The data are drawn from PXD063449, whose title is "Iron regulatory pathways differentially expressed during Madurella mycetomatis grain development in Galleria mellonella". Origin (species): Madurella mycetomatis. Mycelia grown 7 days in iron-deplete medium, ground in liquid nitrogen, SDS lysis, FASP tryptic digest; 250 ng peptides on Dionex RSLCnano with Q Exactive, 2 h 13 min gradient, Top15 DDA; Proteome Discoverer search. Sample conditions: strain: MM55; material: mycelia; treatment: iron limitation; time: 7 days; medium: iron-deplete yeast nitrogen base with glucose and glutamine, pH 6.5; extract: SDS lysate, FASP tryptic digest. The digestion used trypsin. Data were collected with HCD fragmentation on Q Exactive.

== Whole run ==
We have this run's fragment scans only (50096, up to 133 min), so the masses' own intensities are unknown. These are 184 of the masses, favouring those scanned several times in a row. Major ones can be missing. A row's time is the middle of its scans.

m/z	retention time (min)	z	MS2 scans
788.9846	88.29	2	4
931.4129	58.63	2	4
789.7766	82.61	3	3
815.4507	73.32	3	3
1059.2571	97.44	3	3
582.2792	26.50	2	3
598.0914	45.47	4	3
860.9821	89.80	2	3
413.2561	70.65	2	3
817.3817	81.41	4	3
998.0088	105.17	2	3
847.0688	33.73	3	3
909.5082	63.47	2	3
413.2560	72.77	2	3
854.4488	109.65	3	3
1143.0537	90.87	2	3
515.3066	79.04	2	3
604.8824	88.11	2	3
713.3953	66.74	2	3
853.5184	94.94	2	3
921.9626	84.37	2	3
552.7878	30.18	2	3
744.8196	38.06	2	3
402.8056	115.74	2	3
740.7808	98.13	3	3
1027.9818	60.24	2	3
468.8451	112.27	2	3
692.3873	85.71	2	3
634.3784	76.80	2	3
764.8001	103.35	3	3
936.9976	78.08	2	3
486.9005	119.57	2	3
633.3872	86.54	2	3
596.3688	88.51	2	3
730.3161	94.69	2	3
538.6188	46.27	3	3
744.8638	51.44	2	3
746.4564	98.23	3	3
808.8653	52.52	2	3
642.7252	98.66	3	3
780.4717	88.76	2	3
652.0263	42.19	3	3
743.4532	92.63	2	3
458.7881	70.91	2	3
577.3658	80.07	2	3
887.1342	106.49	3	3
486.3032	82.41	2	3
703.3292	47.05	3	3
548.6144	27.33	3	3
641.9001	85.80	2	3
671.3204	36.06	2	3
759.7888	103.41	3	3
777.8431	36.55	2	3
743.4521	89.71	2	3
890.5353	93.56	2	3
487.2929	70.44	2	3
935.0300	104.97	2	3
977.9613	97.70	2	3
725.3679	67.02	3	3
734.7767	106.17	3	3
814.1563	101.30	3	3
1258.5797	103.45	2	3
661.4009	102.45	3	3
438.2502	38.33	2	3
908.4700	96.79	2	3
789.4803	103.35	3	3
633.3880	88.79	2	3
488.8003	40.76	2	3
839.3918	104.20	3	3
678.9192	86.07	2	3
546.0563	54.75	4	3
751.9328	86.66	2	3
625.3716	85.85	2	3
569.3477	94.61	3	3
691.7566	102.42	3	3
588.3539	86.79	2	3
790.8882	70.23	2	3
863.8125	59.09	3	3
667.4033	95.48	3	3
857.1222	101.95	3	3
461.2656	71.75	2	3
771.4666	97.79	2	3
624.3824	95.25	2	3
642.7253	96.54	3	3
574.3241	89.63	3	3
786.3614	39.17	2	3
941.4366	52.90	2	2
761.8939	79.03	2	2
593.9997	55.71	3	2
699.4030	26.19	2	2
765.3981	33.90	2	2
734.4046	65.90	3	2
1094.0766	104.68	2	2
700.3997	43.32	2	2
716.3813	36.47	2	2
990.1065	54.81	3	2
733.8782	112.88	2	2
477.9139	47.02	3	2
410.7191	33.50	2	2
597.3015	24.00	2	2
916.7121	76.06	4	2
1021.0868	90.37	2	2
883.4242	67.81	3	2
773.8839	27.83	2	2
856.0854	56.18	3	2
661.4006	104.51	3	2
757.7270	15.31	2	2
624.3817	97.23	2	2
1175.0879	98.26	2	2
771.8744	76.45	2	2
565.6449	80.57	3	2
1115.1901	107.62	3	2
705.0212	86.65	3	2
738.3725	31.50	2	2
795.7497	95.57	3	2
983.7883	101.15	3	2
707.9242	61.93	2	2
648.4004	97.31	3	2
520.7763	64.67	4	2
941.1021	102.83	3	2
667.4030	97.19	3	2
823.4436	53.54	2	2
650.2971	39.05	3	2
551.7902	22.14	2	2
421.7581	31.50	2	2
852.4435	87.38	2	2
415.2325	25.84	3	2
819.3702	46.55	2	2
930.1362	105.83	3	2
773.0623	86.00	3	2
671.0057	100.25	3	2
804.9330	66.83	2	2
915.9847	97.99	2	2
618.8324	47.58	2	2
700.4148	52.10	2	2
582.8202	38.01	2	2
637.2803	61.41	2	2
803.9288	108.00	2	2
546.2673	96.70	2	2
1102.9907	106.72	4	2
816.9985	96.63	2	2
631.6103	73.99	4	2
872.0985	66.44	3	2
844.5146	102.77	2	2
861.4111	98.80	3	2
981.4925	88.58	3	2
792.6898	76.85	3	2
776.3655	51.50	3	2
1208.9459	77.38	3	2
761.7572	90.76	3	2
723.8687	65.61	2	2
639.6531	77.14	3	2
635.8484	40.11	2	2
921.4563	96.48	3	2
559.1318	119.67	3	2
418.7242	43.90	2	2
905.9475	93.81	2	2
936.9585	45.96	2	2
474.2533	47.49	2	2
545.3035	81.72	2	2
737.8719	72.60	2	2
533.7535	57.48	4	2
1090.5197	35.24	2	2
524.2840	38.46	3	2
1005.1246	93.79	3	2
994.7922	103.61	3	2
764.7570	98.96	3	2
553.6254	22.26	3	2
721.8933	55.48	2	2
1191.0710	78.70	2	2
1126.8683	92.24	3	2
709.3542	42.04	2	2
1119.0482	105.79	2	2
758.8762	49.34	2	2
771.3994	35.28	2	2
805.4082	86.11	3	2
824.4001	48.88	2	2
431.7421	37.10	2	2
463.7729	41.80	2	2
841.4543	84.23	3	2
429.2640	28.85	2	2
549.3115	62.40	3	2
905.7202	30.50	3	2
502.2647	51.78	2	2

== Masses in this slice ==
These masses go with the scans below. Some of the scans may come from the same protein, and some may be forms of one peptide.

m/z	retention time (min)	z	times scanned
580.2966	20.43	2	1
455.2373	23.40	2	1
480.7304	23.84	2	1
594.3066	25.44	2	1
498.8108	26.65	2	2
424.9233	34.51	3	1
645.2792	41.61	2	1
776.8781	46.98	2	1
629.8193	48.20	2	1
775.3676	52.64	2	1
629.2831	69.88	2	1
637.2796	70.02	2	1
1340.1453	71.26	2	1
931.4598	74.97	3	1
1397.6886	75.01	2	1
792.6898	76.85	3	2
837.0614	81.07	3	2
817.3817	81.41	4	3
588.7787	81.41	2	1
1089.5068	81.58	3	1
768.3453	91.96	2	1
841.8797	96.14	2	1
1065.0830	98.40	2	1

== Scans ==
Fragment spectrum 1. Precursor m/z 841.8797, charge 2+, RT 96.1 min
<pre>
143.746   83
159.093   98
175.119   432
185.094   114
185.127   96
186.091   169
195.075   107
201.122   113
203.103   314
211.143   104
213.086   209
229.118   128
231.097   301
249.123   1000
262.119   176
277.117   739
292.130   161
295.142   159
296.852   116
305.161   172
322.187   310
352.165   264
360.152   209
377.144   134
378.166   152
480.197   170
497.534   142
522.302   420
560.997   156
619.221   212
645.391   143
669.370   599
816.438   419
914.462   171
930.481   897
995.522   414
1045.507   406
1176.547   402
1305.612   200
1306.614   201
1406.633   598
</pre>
Interpreted peaks: y1 at 175.119, SL internal at 201.122, ET-CO internal at 203.103, ET-H2O internal at 213.086, ET internal at 231.097, a2 at 249.123, NF internal at 262.119, b2 at 277.117, FF internal at 295.142, y2-NH3 at 305.161, y2 at 322.187, b3-H2O at 360.152, DNF internal at 377.144, b3 at 378.166, y4 at 522.302, y5 at 669.370, y6 at 816.438, y7 at 930.481, y8 at 1045.507, y9 at 1176.547, y11 at 1406.633
Possible identities:
* FETEMDNFFSLFR: near certain, 99%

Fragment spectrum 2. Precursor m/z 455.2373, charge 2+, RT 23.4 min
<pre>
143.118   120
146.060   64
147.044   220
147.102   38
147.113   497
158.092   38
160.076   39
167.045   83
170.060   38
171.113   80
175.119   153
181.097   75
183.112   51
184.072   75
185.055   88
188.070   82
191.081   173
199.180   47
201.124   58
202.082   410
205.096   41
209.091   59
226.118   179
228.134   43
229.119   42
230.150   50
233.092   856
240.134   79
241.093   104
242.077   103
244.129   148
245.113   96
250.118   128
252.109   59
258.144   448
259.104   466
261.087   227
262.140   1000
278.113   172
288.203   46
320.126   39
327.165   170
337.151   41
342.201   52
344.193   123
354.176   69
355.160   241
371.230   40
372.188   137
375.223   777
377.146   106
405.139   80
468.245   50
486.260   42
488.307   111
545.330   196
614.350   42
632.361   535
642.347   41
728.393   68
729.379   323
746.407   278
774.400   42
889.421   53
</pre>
Interpreted peaks: GI-CO internal at 143.118, y1 at 147.113, GI internal at 171.113, NS-H2O internal at 184.072, LD-CO internal at 201.124, NS internal at 202.082, LD internal at 229.119, SGI-H2O internal at 240.134, NSG-H2O internal at 241.093, y2-H2O at 244.129, y2-NH3 at 245.113, a2 at 250.118, SGI internal at 258.144, NSG internal at 259.104, b2-NH3 at 261.087, y2 at 262.140, b2 at 278.113, a3 at 337.151, ILD internal at 342.201, SGIL internal at 371.230, NSGI internal at 372.188, y3 at 375.223, b4-NH3 at 405.139, y4 at 488.307, y5 at 545.330, y6-H2O at 614.350, y6 at 632.361, y7-H2O at 728.393, y7-NH3 at 729.379, y7 at 746.407
Possible identities:
* YNSGILDK: near certain, 99%

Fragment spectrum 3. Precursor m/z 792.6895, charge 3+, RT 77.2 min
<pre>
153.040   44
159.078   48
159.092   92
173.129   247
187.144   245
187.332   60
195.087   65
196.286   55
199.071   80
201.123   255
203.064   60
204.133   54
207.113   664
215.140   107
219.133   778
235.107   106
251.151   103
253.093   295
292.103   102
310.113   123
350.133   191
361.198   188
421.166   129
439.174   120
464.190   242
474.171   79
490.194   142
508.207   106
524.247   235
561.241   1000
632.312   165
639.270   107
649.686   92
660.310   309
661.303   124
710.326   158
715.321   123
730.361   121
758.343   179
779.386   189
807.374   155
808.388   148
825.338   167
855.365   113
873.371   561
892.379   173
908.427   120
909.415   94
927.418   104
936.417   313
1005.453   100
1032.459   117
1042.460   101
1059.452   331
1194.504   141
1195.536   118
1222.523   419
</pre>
Interpreted peaks: immonium W at 159.092, y2-H2O at 201.123, a2 at 207.113, y2 at 219.133, b2 at 235.107, HGD internal at 310.113, b3 at 350.133, HDW internal at 439.174, PGHGD internal at 464.190, b5-H2O at 490.194, b5 at 508.207, PPGHGD internal at 561.241, b7 at 758.343, b8-H2O at 855.365, b8 at 873.371, b9 at 1059.452, b10 at 1222.523
Possible identities:
* SFDSALHDWYPPGHGDVFESL: very likely, 90%

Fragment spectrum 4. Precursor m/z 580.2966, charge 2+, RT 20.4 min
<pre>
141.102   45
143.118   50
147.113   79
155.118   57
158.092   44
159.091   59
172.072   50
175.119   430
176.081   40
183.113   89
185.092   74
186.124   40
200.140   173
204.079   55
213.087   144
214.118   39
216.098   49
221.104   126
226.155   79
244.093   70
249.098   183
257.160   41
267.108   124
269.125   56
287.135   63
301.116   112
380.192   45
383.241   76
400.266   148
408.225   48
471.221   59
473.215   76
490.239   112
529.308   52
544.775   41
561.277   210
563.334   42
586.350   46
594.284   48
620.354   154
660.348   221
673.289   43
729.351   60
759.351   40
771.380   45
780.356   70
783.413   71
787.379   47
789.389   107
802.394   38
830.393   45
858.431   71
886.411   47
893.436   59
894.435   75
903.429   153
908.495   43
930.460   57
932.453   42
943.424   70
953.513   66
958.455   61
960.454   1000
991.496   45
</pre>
Interpreted peaks: y1-NH3 at 158.092, immonium W at 159.091, GN internal at 172.072, y1 at 175.119, b2-NH3 at 183.113, KG internal at 186.124, b2 at 200.140, NE-CO internal at 216.098, NE internal at 244.093, b3 at 257.160, y2-NH3 at 287.135, GNE internal at 301.116, y3-NH3 at 473.215, y3 at 490.239, y9++ at 544.775, y4 at 561.277, y5 at 660.348, y6-H2O at 771.380, y6 at 789.389, y7-NH3 at 886.411, y7 at 903.429, y8-NH3 at 943.424, y8 at 960.454
Possible identities:
* AKGNEVAWER: near certain, 99%

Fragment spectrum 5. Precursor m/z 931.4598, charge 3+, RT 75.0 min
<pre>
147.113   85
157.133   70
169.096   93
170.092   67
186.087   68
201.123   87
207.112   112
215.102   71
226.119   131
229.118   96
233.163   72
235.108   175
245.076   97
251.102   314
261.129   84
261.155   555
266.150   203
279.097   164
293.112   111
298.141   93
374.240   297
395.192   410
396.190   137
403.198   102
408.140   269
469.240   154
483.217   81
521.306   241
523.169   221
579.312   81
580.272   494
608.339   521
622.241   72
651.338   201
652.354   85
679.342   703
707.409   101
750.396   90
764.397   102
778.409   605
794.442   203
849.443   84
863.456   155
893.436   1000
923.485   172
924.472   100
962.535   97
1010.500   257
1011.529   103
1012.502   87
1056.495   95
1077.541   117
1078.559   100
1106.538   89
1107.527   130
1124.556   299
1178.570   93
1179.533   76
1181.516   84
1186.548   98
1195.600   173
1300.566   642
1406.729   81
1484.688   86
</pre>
Interpreted peaks: y1 at 147.113, a2 at 157.133, y2 at 261.155, APP internal at 266.150, PAE internal at 298.141, y3 at 374.240, PPAE internal at 395.192, DYE internal at 408.140, PAEGQ internal at 483.217, y4 at 521.306, DYED internal at 523.169, b6 at 579.312, PPAEGQ internal at 580.272, y5 at 608.339, y6 at 707.409, b8 at 764.397, y7 at 794.442, b9 at 863.456, y8 at 923.485, b10 at 962.535, y9 at 1010.500, b11 at 1077.541, y10-H2O at 1106.538, y20++ at 1107.527, y10 at 1124.556, y11-NH3 at 1178.570, y11 at 1195.600, b14 at 1484.688
Possible identities:
* IAPPAEGQVVDYEDLANSESVSFLNK: near certain, 99%

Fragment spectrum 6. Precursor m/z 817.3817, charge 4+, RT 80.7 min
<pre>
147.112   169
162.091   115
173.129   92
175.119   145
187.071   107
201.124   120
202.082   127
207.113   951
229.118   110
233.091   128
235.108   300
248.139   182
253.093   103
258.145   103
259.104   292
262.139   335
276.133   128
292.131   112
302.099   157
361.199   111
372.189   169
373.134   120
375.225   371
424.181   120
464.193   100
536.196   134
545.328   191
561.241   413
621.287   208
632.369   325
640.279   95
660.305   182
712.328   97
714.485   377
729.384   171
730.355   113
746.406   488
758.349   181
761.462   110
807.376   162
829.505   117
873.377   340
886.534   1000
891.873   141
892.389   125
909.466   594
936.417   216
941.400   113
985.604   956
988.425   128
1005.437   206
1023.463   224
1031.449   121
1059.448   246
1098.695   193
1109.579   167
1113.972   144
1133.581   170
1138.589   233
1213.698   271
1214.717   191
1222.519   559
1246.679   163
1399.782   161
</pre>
Against scan 3, the neutral mass is about 890.45 Da heavier. The peaks in common include scan 3's b2, b7, b8, b9 and b10. Moved by the same mass: scan 3's y2 to 1109.579 (y10 here).
Interpreted peaks: y1 at 147.112, SL-CO internal at 173.129, SL internal at 201.124, NS internal at 202.082, a2 at 207.113, LD internal at 229.118, b2 at 235.108, HD internal at 253.093, SGI internal at 258.145, NSG internal at 259.104, y2 at 262.139, NSGI internal at 372.189, y3 at 375.225, y5 at 545.328, PPGHGD internal at 561.241, b6 at 621.287, y6 at 632.369, y7-NH3 at 729.384, a7 at 730.355, y7 at 746.406, b7 at 758.349, b8 at 873.377, b16++ at 891.873, y8 at 909.466, b17++ at 941.400, b9 at 1059.448, y10 at 1109.579, b20-H2O++ at 1113.972, b10 at 1222.519
Possible identities:
* SFDSALHDWYPPGHGDVFESLYNSGILDK: near certain, 99%
Likely interfering peptide: YAGEDIVGDTVLLLR, 2+, precursor 817.44. Ions: y1 at 175.119, b3 at 292.131, b5 at 536.196, y6 at 714.485, y8 at 886.534, y9 at 985.604, y13 at 1399.782

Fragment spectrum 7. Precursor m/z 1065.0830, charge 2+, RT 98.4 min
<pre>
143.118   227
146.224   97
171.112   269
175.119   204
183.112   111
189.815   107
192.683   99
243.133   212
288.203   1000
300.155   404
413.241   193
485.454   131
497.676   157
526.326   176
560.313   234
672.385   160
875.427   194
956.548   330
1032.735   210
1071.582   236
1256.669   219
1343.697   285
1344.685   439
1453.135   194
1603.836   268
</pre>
Interpreted peaks: a2 at 143.118, b2 at 171.112, y1 at 175.119, IE internal at 243.133, y2 at 288.203, b3 at 300.155, b4 at 413.241, b5 at 526.326, y9 at 956.548, y10 at 1071.582, y12 at 1256.669, y13 at 1343.697, y15 at 1603.836
Possible identities:
* GIEIIFLSNADNLGAVVDLR: near certain, 99%

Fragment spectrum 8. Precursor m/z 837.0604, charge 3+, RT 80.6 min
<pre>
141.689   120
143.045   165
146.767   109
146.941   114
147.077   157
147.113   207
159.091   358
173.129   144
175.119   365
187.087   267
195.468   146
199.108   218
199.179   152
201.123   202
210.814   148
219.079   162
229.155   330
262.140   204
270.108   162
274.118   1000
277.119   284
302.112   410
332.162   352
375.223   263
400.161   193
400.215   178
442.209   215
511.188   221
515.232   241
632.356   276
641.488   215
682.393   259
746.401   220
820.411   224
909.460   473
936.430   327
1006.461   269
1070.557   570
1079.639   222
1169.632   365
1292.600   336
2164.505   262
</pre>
Relative to scan 6, this peptide measures about 757.34 Da lighter. The peaks in common include scan 6's y1, y2, y3, y6, y7 and y8. Moved by the same mass: that scan's b9 to 302.112 (b2 here).
Interpreted peaks: y1 at 147.113, immonium W at 159.091, y2 at 262.140, a2 at 274.118, b2 at 302.112, y3 at 375.223, y6 at 632.356, y7 at 746.401, y15-NH3++ at 820.411, y8 at 909.460
Possible identities:
* DWYPPGHGDVFESLYNSGILDK: very likely, 90%

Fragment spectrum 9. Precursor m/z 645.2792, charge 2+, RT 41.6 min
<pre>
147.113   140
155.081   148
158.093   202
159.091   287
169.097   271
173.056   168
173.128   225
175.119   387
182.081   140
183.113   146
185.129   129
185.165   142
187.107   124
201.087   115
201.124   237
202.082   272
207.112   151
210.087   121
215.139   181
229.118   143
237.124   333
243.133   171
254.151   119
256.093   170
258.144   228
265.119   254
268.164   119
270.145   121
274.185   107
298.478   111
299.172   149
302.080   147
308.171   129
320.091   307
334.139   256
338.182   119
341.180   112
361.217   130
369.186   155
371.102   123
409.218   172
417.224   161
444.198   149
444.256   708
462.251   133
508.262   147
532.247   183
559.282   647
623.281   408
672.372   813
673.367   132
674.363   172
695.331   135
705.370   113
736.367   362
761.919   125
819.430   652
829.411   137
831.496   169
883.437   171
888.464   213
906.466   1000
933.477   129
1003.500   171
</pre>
Interpreted peaks: y1-NH3 at 158.093, b2 at 173.056, y1 at 175.119, b3-CH4SO at 256.093, y2 at 274.185, b3-H2O at 302.080, b3 at 320.091, y3 at 361.217, y4-CH4SO at 444.256, y5-CH4SO at 559.282, y5 at 623.281, y6-CH4SO at 672.372, y6 at 736.367, y7 at 883.437, y8-CH4SO at 906.466
Possible identities:
* DGM[Oxidation]SFLDM[Oxidation]SVR: near certain, 99%

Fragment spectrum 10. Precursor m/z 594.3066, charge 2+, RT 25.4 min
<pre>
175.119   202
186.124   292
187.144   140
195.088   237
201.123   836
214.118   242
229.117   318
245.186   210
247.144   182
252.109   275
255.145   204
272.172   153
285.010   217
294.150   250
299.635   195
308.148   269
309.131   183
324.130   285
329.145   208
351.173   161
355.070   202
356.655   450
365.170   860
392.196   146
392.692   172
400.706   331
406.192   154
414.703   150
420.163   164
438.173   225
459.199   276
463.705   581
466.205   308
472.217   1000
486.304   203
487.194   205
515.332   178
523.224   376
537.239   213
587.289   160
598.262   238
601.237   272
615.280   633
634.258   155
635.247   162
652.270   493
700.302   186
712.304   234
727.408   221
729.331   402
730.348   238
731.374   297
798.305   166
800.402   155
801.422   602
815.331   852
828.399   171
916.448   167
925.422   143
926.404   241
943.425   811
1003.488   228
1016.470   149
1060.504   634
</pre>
Interpreted peaks: y2 at 245.186, b5-NH3++ at 299.635, b5++ at 308.148, GHN internal at 309.131, EGH internal at 324.130, NVD internal at 329.145, b6-NH3++ at 356.655, b6++ at 365.170, b7-NH3++ at 406.192, b7++ at 414.703, EGHN internal at 438.173, b8-NH3++ at 463.705, HNVD internal at 466.205, b8++ at 472.217, YEGH internal at 487.194, b5-NH3 at 598.262, b6-NH3 at 712.304, b6 at 729.331, a7 at 800.402, b7 at 828.399, b8-H2O at 925.422, b8-NH3 at 926.404, b8 at 943.425
Possible identities:
* KYEGHNVDIL: long shot, 30%
* something unlisted: likely, 70%

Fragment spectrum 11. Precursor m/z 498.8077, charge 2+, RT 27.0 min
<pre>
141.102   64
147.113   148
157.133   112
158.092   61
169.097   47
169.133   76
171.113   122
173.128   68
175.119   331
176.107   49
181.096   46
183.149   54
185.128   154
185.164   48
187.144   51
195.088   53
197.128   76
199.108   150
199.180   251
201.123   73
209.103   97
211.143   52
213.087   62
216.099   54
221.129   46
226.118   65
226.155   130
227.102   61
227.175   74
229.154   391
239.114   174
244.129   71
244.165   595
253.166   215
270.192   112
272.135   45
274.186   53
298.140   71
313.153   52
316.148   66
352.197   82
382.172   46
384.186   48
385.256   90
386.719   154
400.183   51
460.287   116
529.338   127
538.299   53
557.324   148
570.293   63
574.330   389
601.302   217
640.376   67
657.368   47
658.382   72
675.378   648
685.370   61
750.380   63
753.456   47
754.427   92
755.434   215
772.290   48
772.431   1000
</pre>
Interpreted peaks: y1 at 147.113, b2-H2O at 226.118, y2-H2O at 226.155, b2-NH3 at 227.102, b2 at 244.129, y2 at 244.165, b3-H2O at 313.153, a5 at 529.338, b5 at 557.324, b7 at 753.456
Possible identities:
* KDSLLPVPK: toss-up, 50%
* something unlisted: toss-up, 50%

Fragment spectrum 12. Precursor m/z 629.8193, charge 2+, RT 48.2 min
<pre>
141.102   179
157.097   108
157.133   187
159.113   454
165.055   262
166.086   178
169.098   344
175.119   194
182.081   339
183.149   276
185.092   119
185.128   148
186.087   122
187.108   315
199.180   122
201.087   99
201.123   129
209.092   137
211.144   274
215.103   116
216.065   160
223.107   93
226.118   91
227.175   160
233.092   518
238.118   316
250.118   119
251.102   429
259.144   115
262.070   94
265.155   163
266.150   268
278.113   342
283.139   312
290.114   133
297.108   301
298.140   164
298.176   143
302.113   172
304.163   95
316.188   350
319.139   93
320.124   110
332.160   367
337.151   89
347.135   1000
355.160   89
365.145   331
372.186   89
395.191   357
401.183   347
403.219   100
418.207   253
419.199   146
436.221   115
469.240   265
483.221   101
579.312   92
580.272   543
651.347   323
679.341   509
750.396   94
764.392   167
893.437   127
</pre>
Interpreted peaks: a2 at 157.133, y1 at 182.081, b2 at 185.128, y2 at 297.108, b6 at 579.312, b8 at 764.392
Possible identities:
* IAPPAEGQVVDY: very likely, 85%
* something unlisted: long shot, 15%

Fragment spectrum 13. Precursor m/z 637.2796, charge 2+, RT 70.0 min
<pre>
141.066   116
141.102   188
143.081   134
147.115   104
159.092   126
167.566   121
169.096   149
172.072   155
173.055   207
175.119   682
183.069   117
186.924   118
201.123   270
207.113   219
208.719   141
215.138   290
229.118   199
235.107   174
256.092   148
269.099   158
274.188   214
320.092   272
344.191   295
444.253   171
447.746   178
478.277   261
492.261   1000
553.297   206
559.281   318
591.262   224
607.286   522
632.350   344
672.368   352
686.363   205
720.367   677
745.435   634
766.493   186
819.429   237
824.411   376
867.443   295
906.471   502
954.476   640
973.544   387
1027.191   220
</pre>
Relative to scan 9, the neutral mass is about 16.00 Da lighter. Shared peaks include that scan's b2, b3, y1 and y2. Shifted by that mass: scan 9's y5 to 607.286, y6 to 720.367, y7 to 867.443.
Interpreted peaks: b2 at 173.055, y1 at 175.119, b3-CH4SO at 256.092, y2 at 274.188, b3 at 320.092, y3-NH3 at 344.191, y4 at 492.261, y5 at 607.286, y6 at 720.367, y7 at 867.443, y8 at 954.476
Possible identities:
* DGM[Oxidation]SFLDMSVR: near certain, 99%

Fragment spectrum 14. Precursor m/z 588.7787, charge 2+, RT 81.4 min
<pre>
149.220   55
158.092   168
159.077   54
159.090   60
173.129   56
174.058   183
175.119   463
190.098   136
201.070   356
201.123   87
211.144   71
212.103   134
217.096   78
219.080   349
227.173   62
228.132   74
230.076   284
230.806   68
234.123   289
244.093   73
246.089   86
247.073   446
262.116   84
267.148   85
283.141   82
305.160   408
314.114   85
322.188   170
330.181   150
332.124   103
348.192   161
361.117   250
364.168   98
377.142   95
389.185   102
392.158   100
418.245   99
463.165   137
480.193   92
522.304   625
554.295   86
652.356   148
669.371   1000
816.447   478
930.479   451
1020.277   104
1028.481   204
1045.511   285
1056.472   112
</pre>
Compared with scan 1, the neutral mass is about 506.20 Da lighter. The peaks in common include that scan's y1, y2, y4, y5, y6, y7 and y8.
Interpreted peaks: y1-NH3 at 158.092, SL-CO internal at 173.129, y1 at 175.119, SL internal at 201.123, a2 at 219.080, DN internal at 230.076, b2 at 247.073, y2-NH3 at 305.160, y2 at 322.188, FSL-H2O internal at 330.181, FSL internal at 348.192, b3 at 361.117, y3-NH3 at 418.245, y4 at 522.304, y5 at 669.371, y6 at 816.447, y7 at 930.479, y8-NH3 at 1028.481, y8 at 1045.511
Possible identities:
* MDNFFSLFR: near certain, 99%

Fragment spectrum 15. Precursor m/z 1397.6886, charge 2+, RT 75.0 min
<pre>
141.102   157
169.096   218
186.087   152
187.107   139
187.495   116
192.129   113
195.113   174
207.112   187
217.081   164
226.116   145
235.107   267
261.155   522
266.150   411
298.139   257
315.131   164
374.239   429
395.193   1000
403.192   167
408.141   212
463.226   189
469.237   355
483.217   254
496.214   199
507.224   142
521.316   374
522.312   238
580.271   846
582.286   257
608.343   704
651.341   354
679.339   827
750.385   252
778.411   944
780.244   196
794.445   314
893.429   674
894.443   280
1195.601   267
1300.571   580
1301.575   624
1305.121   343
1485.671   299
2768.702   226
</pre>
Interpreted peaks: y2 at 261.155, y3 at 374.239, y4 at 521.316, y5 at 608.343, y7 at 794.445, y11 at 1195.601
Possible identities:
* IAPPAEGQVVDYEDLANSESVSFLNK selected as M+2: toss-up, 55%
* something unlisted: toss-up, 45%

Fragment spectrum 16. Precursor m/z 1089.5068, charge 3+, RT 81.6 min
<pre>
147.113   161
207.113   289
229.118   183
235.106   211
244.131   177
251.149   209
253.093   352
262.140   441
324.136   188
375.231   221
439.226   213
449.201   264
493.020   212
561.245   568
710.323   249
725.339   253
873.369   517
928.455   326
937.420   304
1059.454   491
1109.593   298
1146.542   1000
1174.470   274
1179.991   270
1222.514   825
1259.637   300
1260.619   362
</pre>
Same neutral mass as scan 6, at another charge. The peaks in common include that scan's b2, b8, b9, b10, y1, y2 and y10.
Interpreted peaks: y1 at 147.113, a2 at 207.113, b2 at 235.106, y2-H2O at 244.131, y2 at 262.140, PPGHGD internal at 561.245, b8 at 873.369, b9 at 1059.454, y10 at 1109.593, b10 at 1222.514
Possible identities:
* SFDSALHDWYPPGHGDVFESLYNSGILDK: very likely, 90%

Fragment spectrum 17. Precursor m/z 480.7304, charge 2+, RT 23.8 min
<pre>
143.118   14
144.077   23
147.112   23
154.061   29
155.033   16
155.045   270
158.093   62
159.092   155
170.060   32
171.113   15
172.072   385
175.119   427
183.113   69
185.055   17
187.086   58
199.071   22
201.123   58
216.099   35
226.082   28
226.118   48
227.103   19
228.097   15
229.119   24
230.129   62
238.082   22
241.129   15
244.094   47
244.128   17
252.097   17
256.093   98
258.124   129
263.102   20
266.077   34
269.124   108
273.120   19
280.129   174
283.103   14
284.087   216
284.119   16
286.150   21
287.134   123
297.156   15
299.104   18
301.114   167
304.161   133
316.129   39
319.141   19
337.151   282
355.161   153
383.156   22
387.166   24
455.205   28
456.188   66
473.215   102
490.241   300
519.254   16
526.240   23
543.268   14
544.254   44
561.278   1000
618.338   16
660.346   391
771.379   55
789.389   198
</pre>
Compared with scan 4, the neutral mass is about 199.13 Da lighter. Recurring here: that scan's y1, y3, y4, y5 and y6.
Interpreted peaks: VA-CO internal at 143.118, a2 at 144.077, b2-H2O at 154.061, b2-NH3 at 155.045, y1-NH3 at 158.093, immonium W at 159.092, VA internal at 171.113, b2 at 172.072, y1 at 175.119, EV-CO internal at 201.123, NE-CO internal at 216.099, NE-H2O internal at 226.082, EV internal at 229.119, AW-CO internal at 230.129, NE internal at 244.094, AW internal at 258.124, a3 at 273.120, b3-H2O at 283.103, b3-NH3 at 284.087, y2-H2O at 286.150, y2-NH3 at 287.134, b3 at 301.114, y2 at 304.161, WE internal at 316.129, b4-NH3 at 383.156, AWE internal at 387.166, y3-NH3 at 473.215, y3 at 490.241, y4-H2O at 543.268, y4-NH3 at 544.254, y4 at 561.278, y5 at 660.346, y6-H2O at 771.379, y6 at 789.389
Possible identities:
* GNEVAWER: near certain, 99%

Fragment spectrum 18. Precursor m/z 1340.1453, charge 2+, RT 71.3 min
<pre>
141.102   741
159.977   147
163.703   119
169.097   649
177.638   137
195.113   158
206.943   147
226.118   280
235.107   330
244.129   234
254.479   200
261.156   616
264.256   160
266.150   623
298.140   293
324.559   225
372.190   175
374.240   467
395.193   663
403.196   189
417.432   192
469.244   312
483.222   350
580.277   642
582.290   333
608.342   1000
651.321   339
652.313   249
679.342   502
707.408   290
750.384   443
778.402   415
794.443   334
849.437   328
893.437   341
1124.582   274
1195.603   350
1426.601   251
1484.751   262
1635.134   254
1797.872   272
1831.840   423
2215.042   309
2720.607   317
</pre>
Compared with scan 5, the neutral mass is about 113.08 Da lighter. Shared peaks include scan 5's y2, y3, y5, y6, y7 and y11. Moved by the same mass: scan 5's b8 to 651.321 (b7 here), b9 to 750.384 (b8 here), b10 to 849.437 (b9 here).
Interpreted peaks: a2 at 141.102, b2 at 169.097, PP internal at 195.113, SF internal at 235.107, y2-NH3 at 244.129, y2 at 261.156, b3 at 266.150, PAE internal at 298.140, y3 at 374.240, PPAE internal at 395.193, PAEGQ internal at 483.222, PPAEGQ internal at 580.277, PAEGQV internal at 582.290, y5 at 608.342, b7 at 651.321, y6 at 707.408, b8 at 750.384, y7 at 794.443, b9 at 849.437, y11 at 1195.603
Possible identities:
* APPAEGQVVDYEDLANSESVSFLNK: very likely, 90%

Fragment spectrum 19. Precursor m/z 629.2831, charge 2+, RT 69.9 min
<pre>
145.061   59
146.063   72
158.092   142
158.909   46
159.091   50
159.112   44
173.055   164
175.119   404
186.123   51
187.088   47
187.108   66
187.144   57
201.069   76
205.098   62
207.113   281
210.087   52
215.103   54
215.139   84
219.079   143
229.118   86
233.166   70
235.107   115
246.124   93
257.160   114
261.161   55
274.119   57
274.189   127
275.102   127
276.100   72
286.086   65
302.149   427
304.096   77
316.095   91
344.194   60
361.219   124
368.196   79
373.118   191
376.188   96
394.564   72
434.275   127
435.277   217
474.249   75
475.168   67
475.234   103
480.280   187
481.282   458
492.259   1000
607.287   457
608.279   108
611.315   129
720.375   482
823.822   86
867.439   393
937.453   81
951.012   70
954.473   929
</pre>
Compared with scan 13, the neutral mass is about 15.99 Da lighter. Shared peaks include scan 13's b2, y1, y2, y4, y5, y6, y7 and y8. Shifted by that mass: scan 13's b3 to 304.096.
Interpreted peaks: a2 at 145.061, y1-NH3 at 158.092, SV-CO internal at 159.112, b2 at 173.055, y1 at 175.119, SV internal at 187.108, MS-H2O internal at 201.069, SF-CO internal at 207.113, MS internal at 219.079, LD internal at 229.118, FL-CO internal at 233.166, SF internal at 235.107, y2-NH3 at 257.160, FL internal at 261.161, y2 at 274.189, a3 at 276.100, b3-H2O at 286.086, b3 at 304.096, y3-NH3 at 344.194, y3 at 361.219, b4-H2O at 373.118, FLD internal at 376.188, y4-H2O at 474.249, y4-NH3 at 475.234, y4 at 492.259, y5 at 607.287, y6 at 720.375, y7 at 867.439, y8-NH3 at 937.453, y8 at 954.473
Possible identities:
* DGMSFLDMSVR: near certain, 99%

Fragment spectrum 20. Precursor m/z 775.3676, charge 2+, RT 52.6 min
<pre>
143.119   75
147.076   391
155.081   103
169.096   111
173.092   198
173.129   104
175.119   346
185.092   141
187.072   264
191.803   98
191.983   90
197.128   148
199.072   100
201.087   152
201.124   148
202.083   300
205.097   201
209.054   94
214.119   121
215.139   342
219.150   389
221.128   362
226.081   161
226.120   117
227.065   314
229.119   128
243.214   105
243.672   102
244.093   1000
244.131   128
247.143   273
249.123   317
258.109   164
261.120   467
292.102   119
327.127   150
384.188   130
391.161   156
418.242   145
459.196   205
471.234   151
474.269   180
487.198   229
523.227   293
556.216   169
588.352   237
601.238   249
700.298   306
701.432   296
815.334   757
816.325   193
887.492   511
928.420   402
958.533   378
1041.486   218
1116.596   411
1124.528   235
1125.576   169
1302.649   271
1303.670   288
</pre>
Interpreted peaks: y1 at 147.076, y2-NH3 at 244.093, y2 at 261.120, y3-NH3 at 391.161, a4 at 459.196, b4 at 487.198, b5 at 601.238, b6 at 700.298, b7 at 815.334, b8 at 928.420, b10-H2O at 1124.528
Possible identities:
* YEGHNVDILTFNQ: near certain, 99%

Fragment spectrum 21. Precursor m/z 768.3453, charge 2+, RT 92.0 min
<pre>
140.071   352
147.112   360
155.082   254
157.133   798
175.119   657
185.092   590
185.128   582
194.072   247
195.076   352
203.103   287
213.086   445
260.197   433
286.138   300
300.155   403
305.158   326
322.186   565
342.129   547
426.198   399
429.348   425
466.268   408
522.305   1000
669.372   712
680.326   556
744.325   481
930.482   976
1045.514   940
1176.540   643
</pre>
Relative to scan 1, this peptide measures about 147.07 Da lighter. The peaks in common include scan 1's y1, y2, y4, y5, y7, y8 and y9.
Interpreted peaks: y1 at 175.119, a2 at 203.103, b2-H2O at 213.086, y2-NH3 at 305.158, y2 at 322.186, b3-H2O at 342.129, y4 at 522.305, y5 at 669.372, y7 at 930.482, y8 at 1045.514, y9 at 1176.540
Possible identities:
* ETEMDNFFSLFR: near certain, 99%

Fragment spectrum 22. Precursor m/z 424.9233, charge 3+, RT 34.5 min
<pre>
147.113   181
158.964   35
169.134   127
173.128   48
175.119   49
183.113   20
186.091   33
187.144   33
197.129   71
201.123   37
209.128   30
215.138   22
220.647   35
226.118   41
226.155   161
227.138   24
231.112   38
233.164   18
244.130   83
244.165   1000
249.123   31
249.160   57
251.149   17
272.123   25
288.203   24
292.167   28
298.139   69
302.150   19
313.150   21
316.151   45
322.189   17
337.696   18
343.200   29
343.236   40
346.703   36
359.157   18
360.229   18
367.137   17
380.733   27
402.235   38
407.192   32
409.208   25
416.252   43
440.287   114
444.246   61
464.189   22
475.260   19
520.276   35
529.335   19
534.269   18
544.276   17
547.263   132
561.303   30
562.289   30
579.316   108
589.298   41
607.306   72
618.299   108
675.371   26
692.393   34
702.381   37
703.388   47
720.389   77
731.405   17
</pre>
Interpreted peaks: y1 at 147.113, PV-CO internal at 169.134, SL-CO internal at 173.128, SL-H2O internal at 183.113, PV internal at 197.129, SL internal at 201.123, y4++ at 220.647, y2-H2O at 226.155, y2-NH3 at 227.138, KD internal at 244.130, y2 at 244.165, a2 at 249.160, YK internal at 292.167, DSL-H2O internal at 298.139, DSL internal at 316.151, y3 at 343.236, YKD internal at 407.192, y4 at 440.287, KDSL internal at 444.246, b4 at 520.276, a5 at 579.316, b5-H2O at 589.298, b5 at 607.306, a6 at 692.393, b6-H2O at 702.381, b6 at 720.389
Possible identities:
* IYKDSLLPVPK: near certain, 99%

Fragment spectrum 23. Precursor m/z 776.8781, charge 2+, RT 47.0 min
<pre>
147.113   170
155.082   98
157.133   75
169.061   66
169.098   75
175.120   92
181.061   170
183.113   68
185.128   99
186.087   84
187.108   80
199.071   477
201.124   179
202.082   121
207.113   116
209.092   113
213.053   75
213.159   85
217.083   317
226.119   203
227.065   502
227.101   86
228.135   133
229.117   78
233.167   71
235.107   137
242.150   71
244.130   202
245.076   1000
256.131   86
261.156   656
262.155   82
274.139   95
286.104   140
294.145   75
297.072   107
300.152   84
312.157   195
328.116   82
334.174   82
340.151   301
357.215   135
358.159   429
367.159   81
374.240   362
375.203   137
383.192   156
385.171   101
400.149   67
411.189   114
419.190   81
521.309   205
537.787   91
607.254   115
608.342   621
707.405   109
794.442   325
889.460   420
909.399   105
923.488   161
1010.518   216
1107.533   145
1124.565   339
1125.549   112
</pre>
Compared with scan 18, the neutral mass is about 1126.53 Da lighter. Shared peaks include scan 18's y2, y3, y5, y6 and y7.
Interpreted peaks: y1 at 147.113, LA-CO internal at 157.133, SV-H2O internal at 169.098, LA internal at 185.128, AN internal at 186.087, SV internal at 187.108, DL-CO internal at 201.124, NS internal at 202.082, SF-CO internal at 207.113, a2 at 217.083, b2-H2O at 227.065, LN internal at 228.135, DL internal at 229.117, SF internal at 235.107, y2-NH3 at 244.130, b2 at 245.076, SVS-H2O internal at 256.131, y2 at 261.156, SVS internal at 274.139, b3-H2O at 340.151, y3-NH3 at 357.215, b3 at 358.159, y3 at 374.240, FLN internal at 375.203, b4-H2O at 411.189, y4 at 521.309, y5 at 608.342, y6 at 707.405, y7 at 794.442, y8 at 923.488, y9 at 1010.518, y10-NH3 at 1107.533, y10 at 1124.565
Possible identities:
* EDLANSESVSFLNK: near certain, 99%

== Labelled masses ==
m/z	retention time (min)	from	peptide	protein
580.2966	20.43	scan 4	AKGNEVAWER	UTP--glucose-1-phosphate uridylyltransferase (A0A175VPZ3)
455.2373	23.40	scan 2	YNSGILDK	UTP--glucose-1-phosphate uridylyltransferase (A0A175VPZ3)
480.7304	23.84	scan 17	GNEVAWER	UTP--glucose-1-phosphate uridylyltransferase (A0A175VPZ3)
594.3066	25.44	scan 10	KYEGHNVDIL (only a guess)	UTP--glucose-1-phosphate uridylyltransferase (A0A175VPZ3), if the peptide is right
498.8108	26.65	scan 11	KDSLLPVPK (uncertain)	UTP--glucose-1-phosphate uridylyltransferase (A0A175VPZ3), if the peptide is right
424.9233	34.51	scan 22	IYKDSLLPVPK	UTP--glucose-1-phosphate uridylyltransferase (A0A175VPZ3)
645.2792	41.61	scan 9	DGM[Oxidation]SFLDM[Oxidation]SVR	UTP--glucose-1-phosphate uridylyltransferase (A0A175VPZ3)
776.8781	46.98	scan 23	EDLANSESVSFLNK	UTP--glucose-1-phosphate uridylyltransferase (A0A175VPZ3)
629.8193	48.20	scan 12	IAPPAEGQVVDY	UTP--glucose-1-phosphate uridylyltransferase (A0A175VPZ3)
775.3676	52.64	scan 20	YEGHNVDILTFNQ	UTP--glucose-1-phosphate uridylyltransferase (A0A175VPZ3)
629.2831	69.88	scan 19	DGMSFLDMSVR	UTP--glucose-1-phosphate uridylyltransferase (A0A175VPZ3)
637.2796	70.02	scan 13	DGM[Oxidation]SFLDMSVR	UTP--glucose-1-phosphate uridylyltransferase (A0A175VPZ3)
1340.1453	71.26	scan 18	APPAEGQVVDYEDLANSESVSFLNK	UTP--glucose-1-phosphate uridylyltransferase (A0A175VPZ3)
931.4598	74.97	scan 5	IAPPAEGQVVDYEDLANSESVSFLNK	UTP--glucose-1-phosphate uridylyltransferase (A0A175VPZ3)
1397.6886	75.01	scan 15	IAPPAEGQVVDYEDLANSESVSFLNK selected as M+2 (uncertain)	UTP--glucose-1-phosphate uridylyltransferase (A0A175VPZ3), if the peptide is right
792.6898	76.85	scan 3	SFDSALHDWYPPGHGDVFESL	UTP--glucose-1-phosphate uridylyltransferase (A0A175VPZ3)
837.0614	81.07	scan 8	DWYPPGHGDVFESLYNSGILDK	UTP--glucose-1-phosphate uridylyltransferase (A0A175VPZ3)
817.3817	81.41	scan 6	SFDSALHDWYPPGHGDVFESLYNSGILDK	UTP--glucose-1-phosphate uridylyltransferase (A0A175VPZ3)
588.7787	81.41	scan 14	MDNFFSLFR	UTP--glucose-1-phosphate uridylyltransferase (A0A175VPZ3)
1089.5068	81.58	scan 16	SFDSALHDWYPPGHGDVFESLYNSGILDK	UTP--glucose-1-phosphate uridylyltransferase (A0A175VPZ3)
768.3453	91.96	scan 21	ETEMDNFFSLFR	UTP--glucose-1-phosphate uridylyltransferase (A0A175VPZ3)
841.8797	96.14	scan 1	FETEMDNFFSLFR	UTP--glucose-1-phosphate uridylyltransferase (A0A175VPZ3)
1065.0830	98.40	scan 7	GIEIIFLSNADNLGAVVDLR	UTP--glucose-1-phosphate uridylyltransferase (A0A175VPZ3)

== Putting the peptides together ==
- Scans 1, 2, 3, 4, 5, 6, 7, 8, 9, 12, 13, 14, 16, 17, 18, 19, 20, 21, 22 and 23: 17 peptides of UTP--glucose-1-phosphate uridylyltransferase (MMYC01_210161, A0A175VPZ3). These scans cover residues 71-83, 90-125, 152-162, 196-208, 214-253 and 258-277 of its 524 residues. Scans 10, 11 and 15 may belong here too.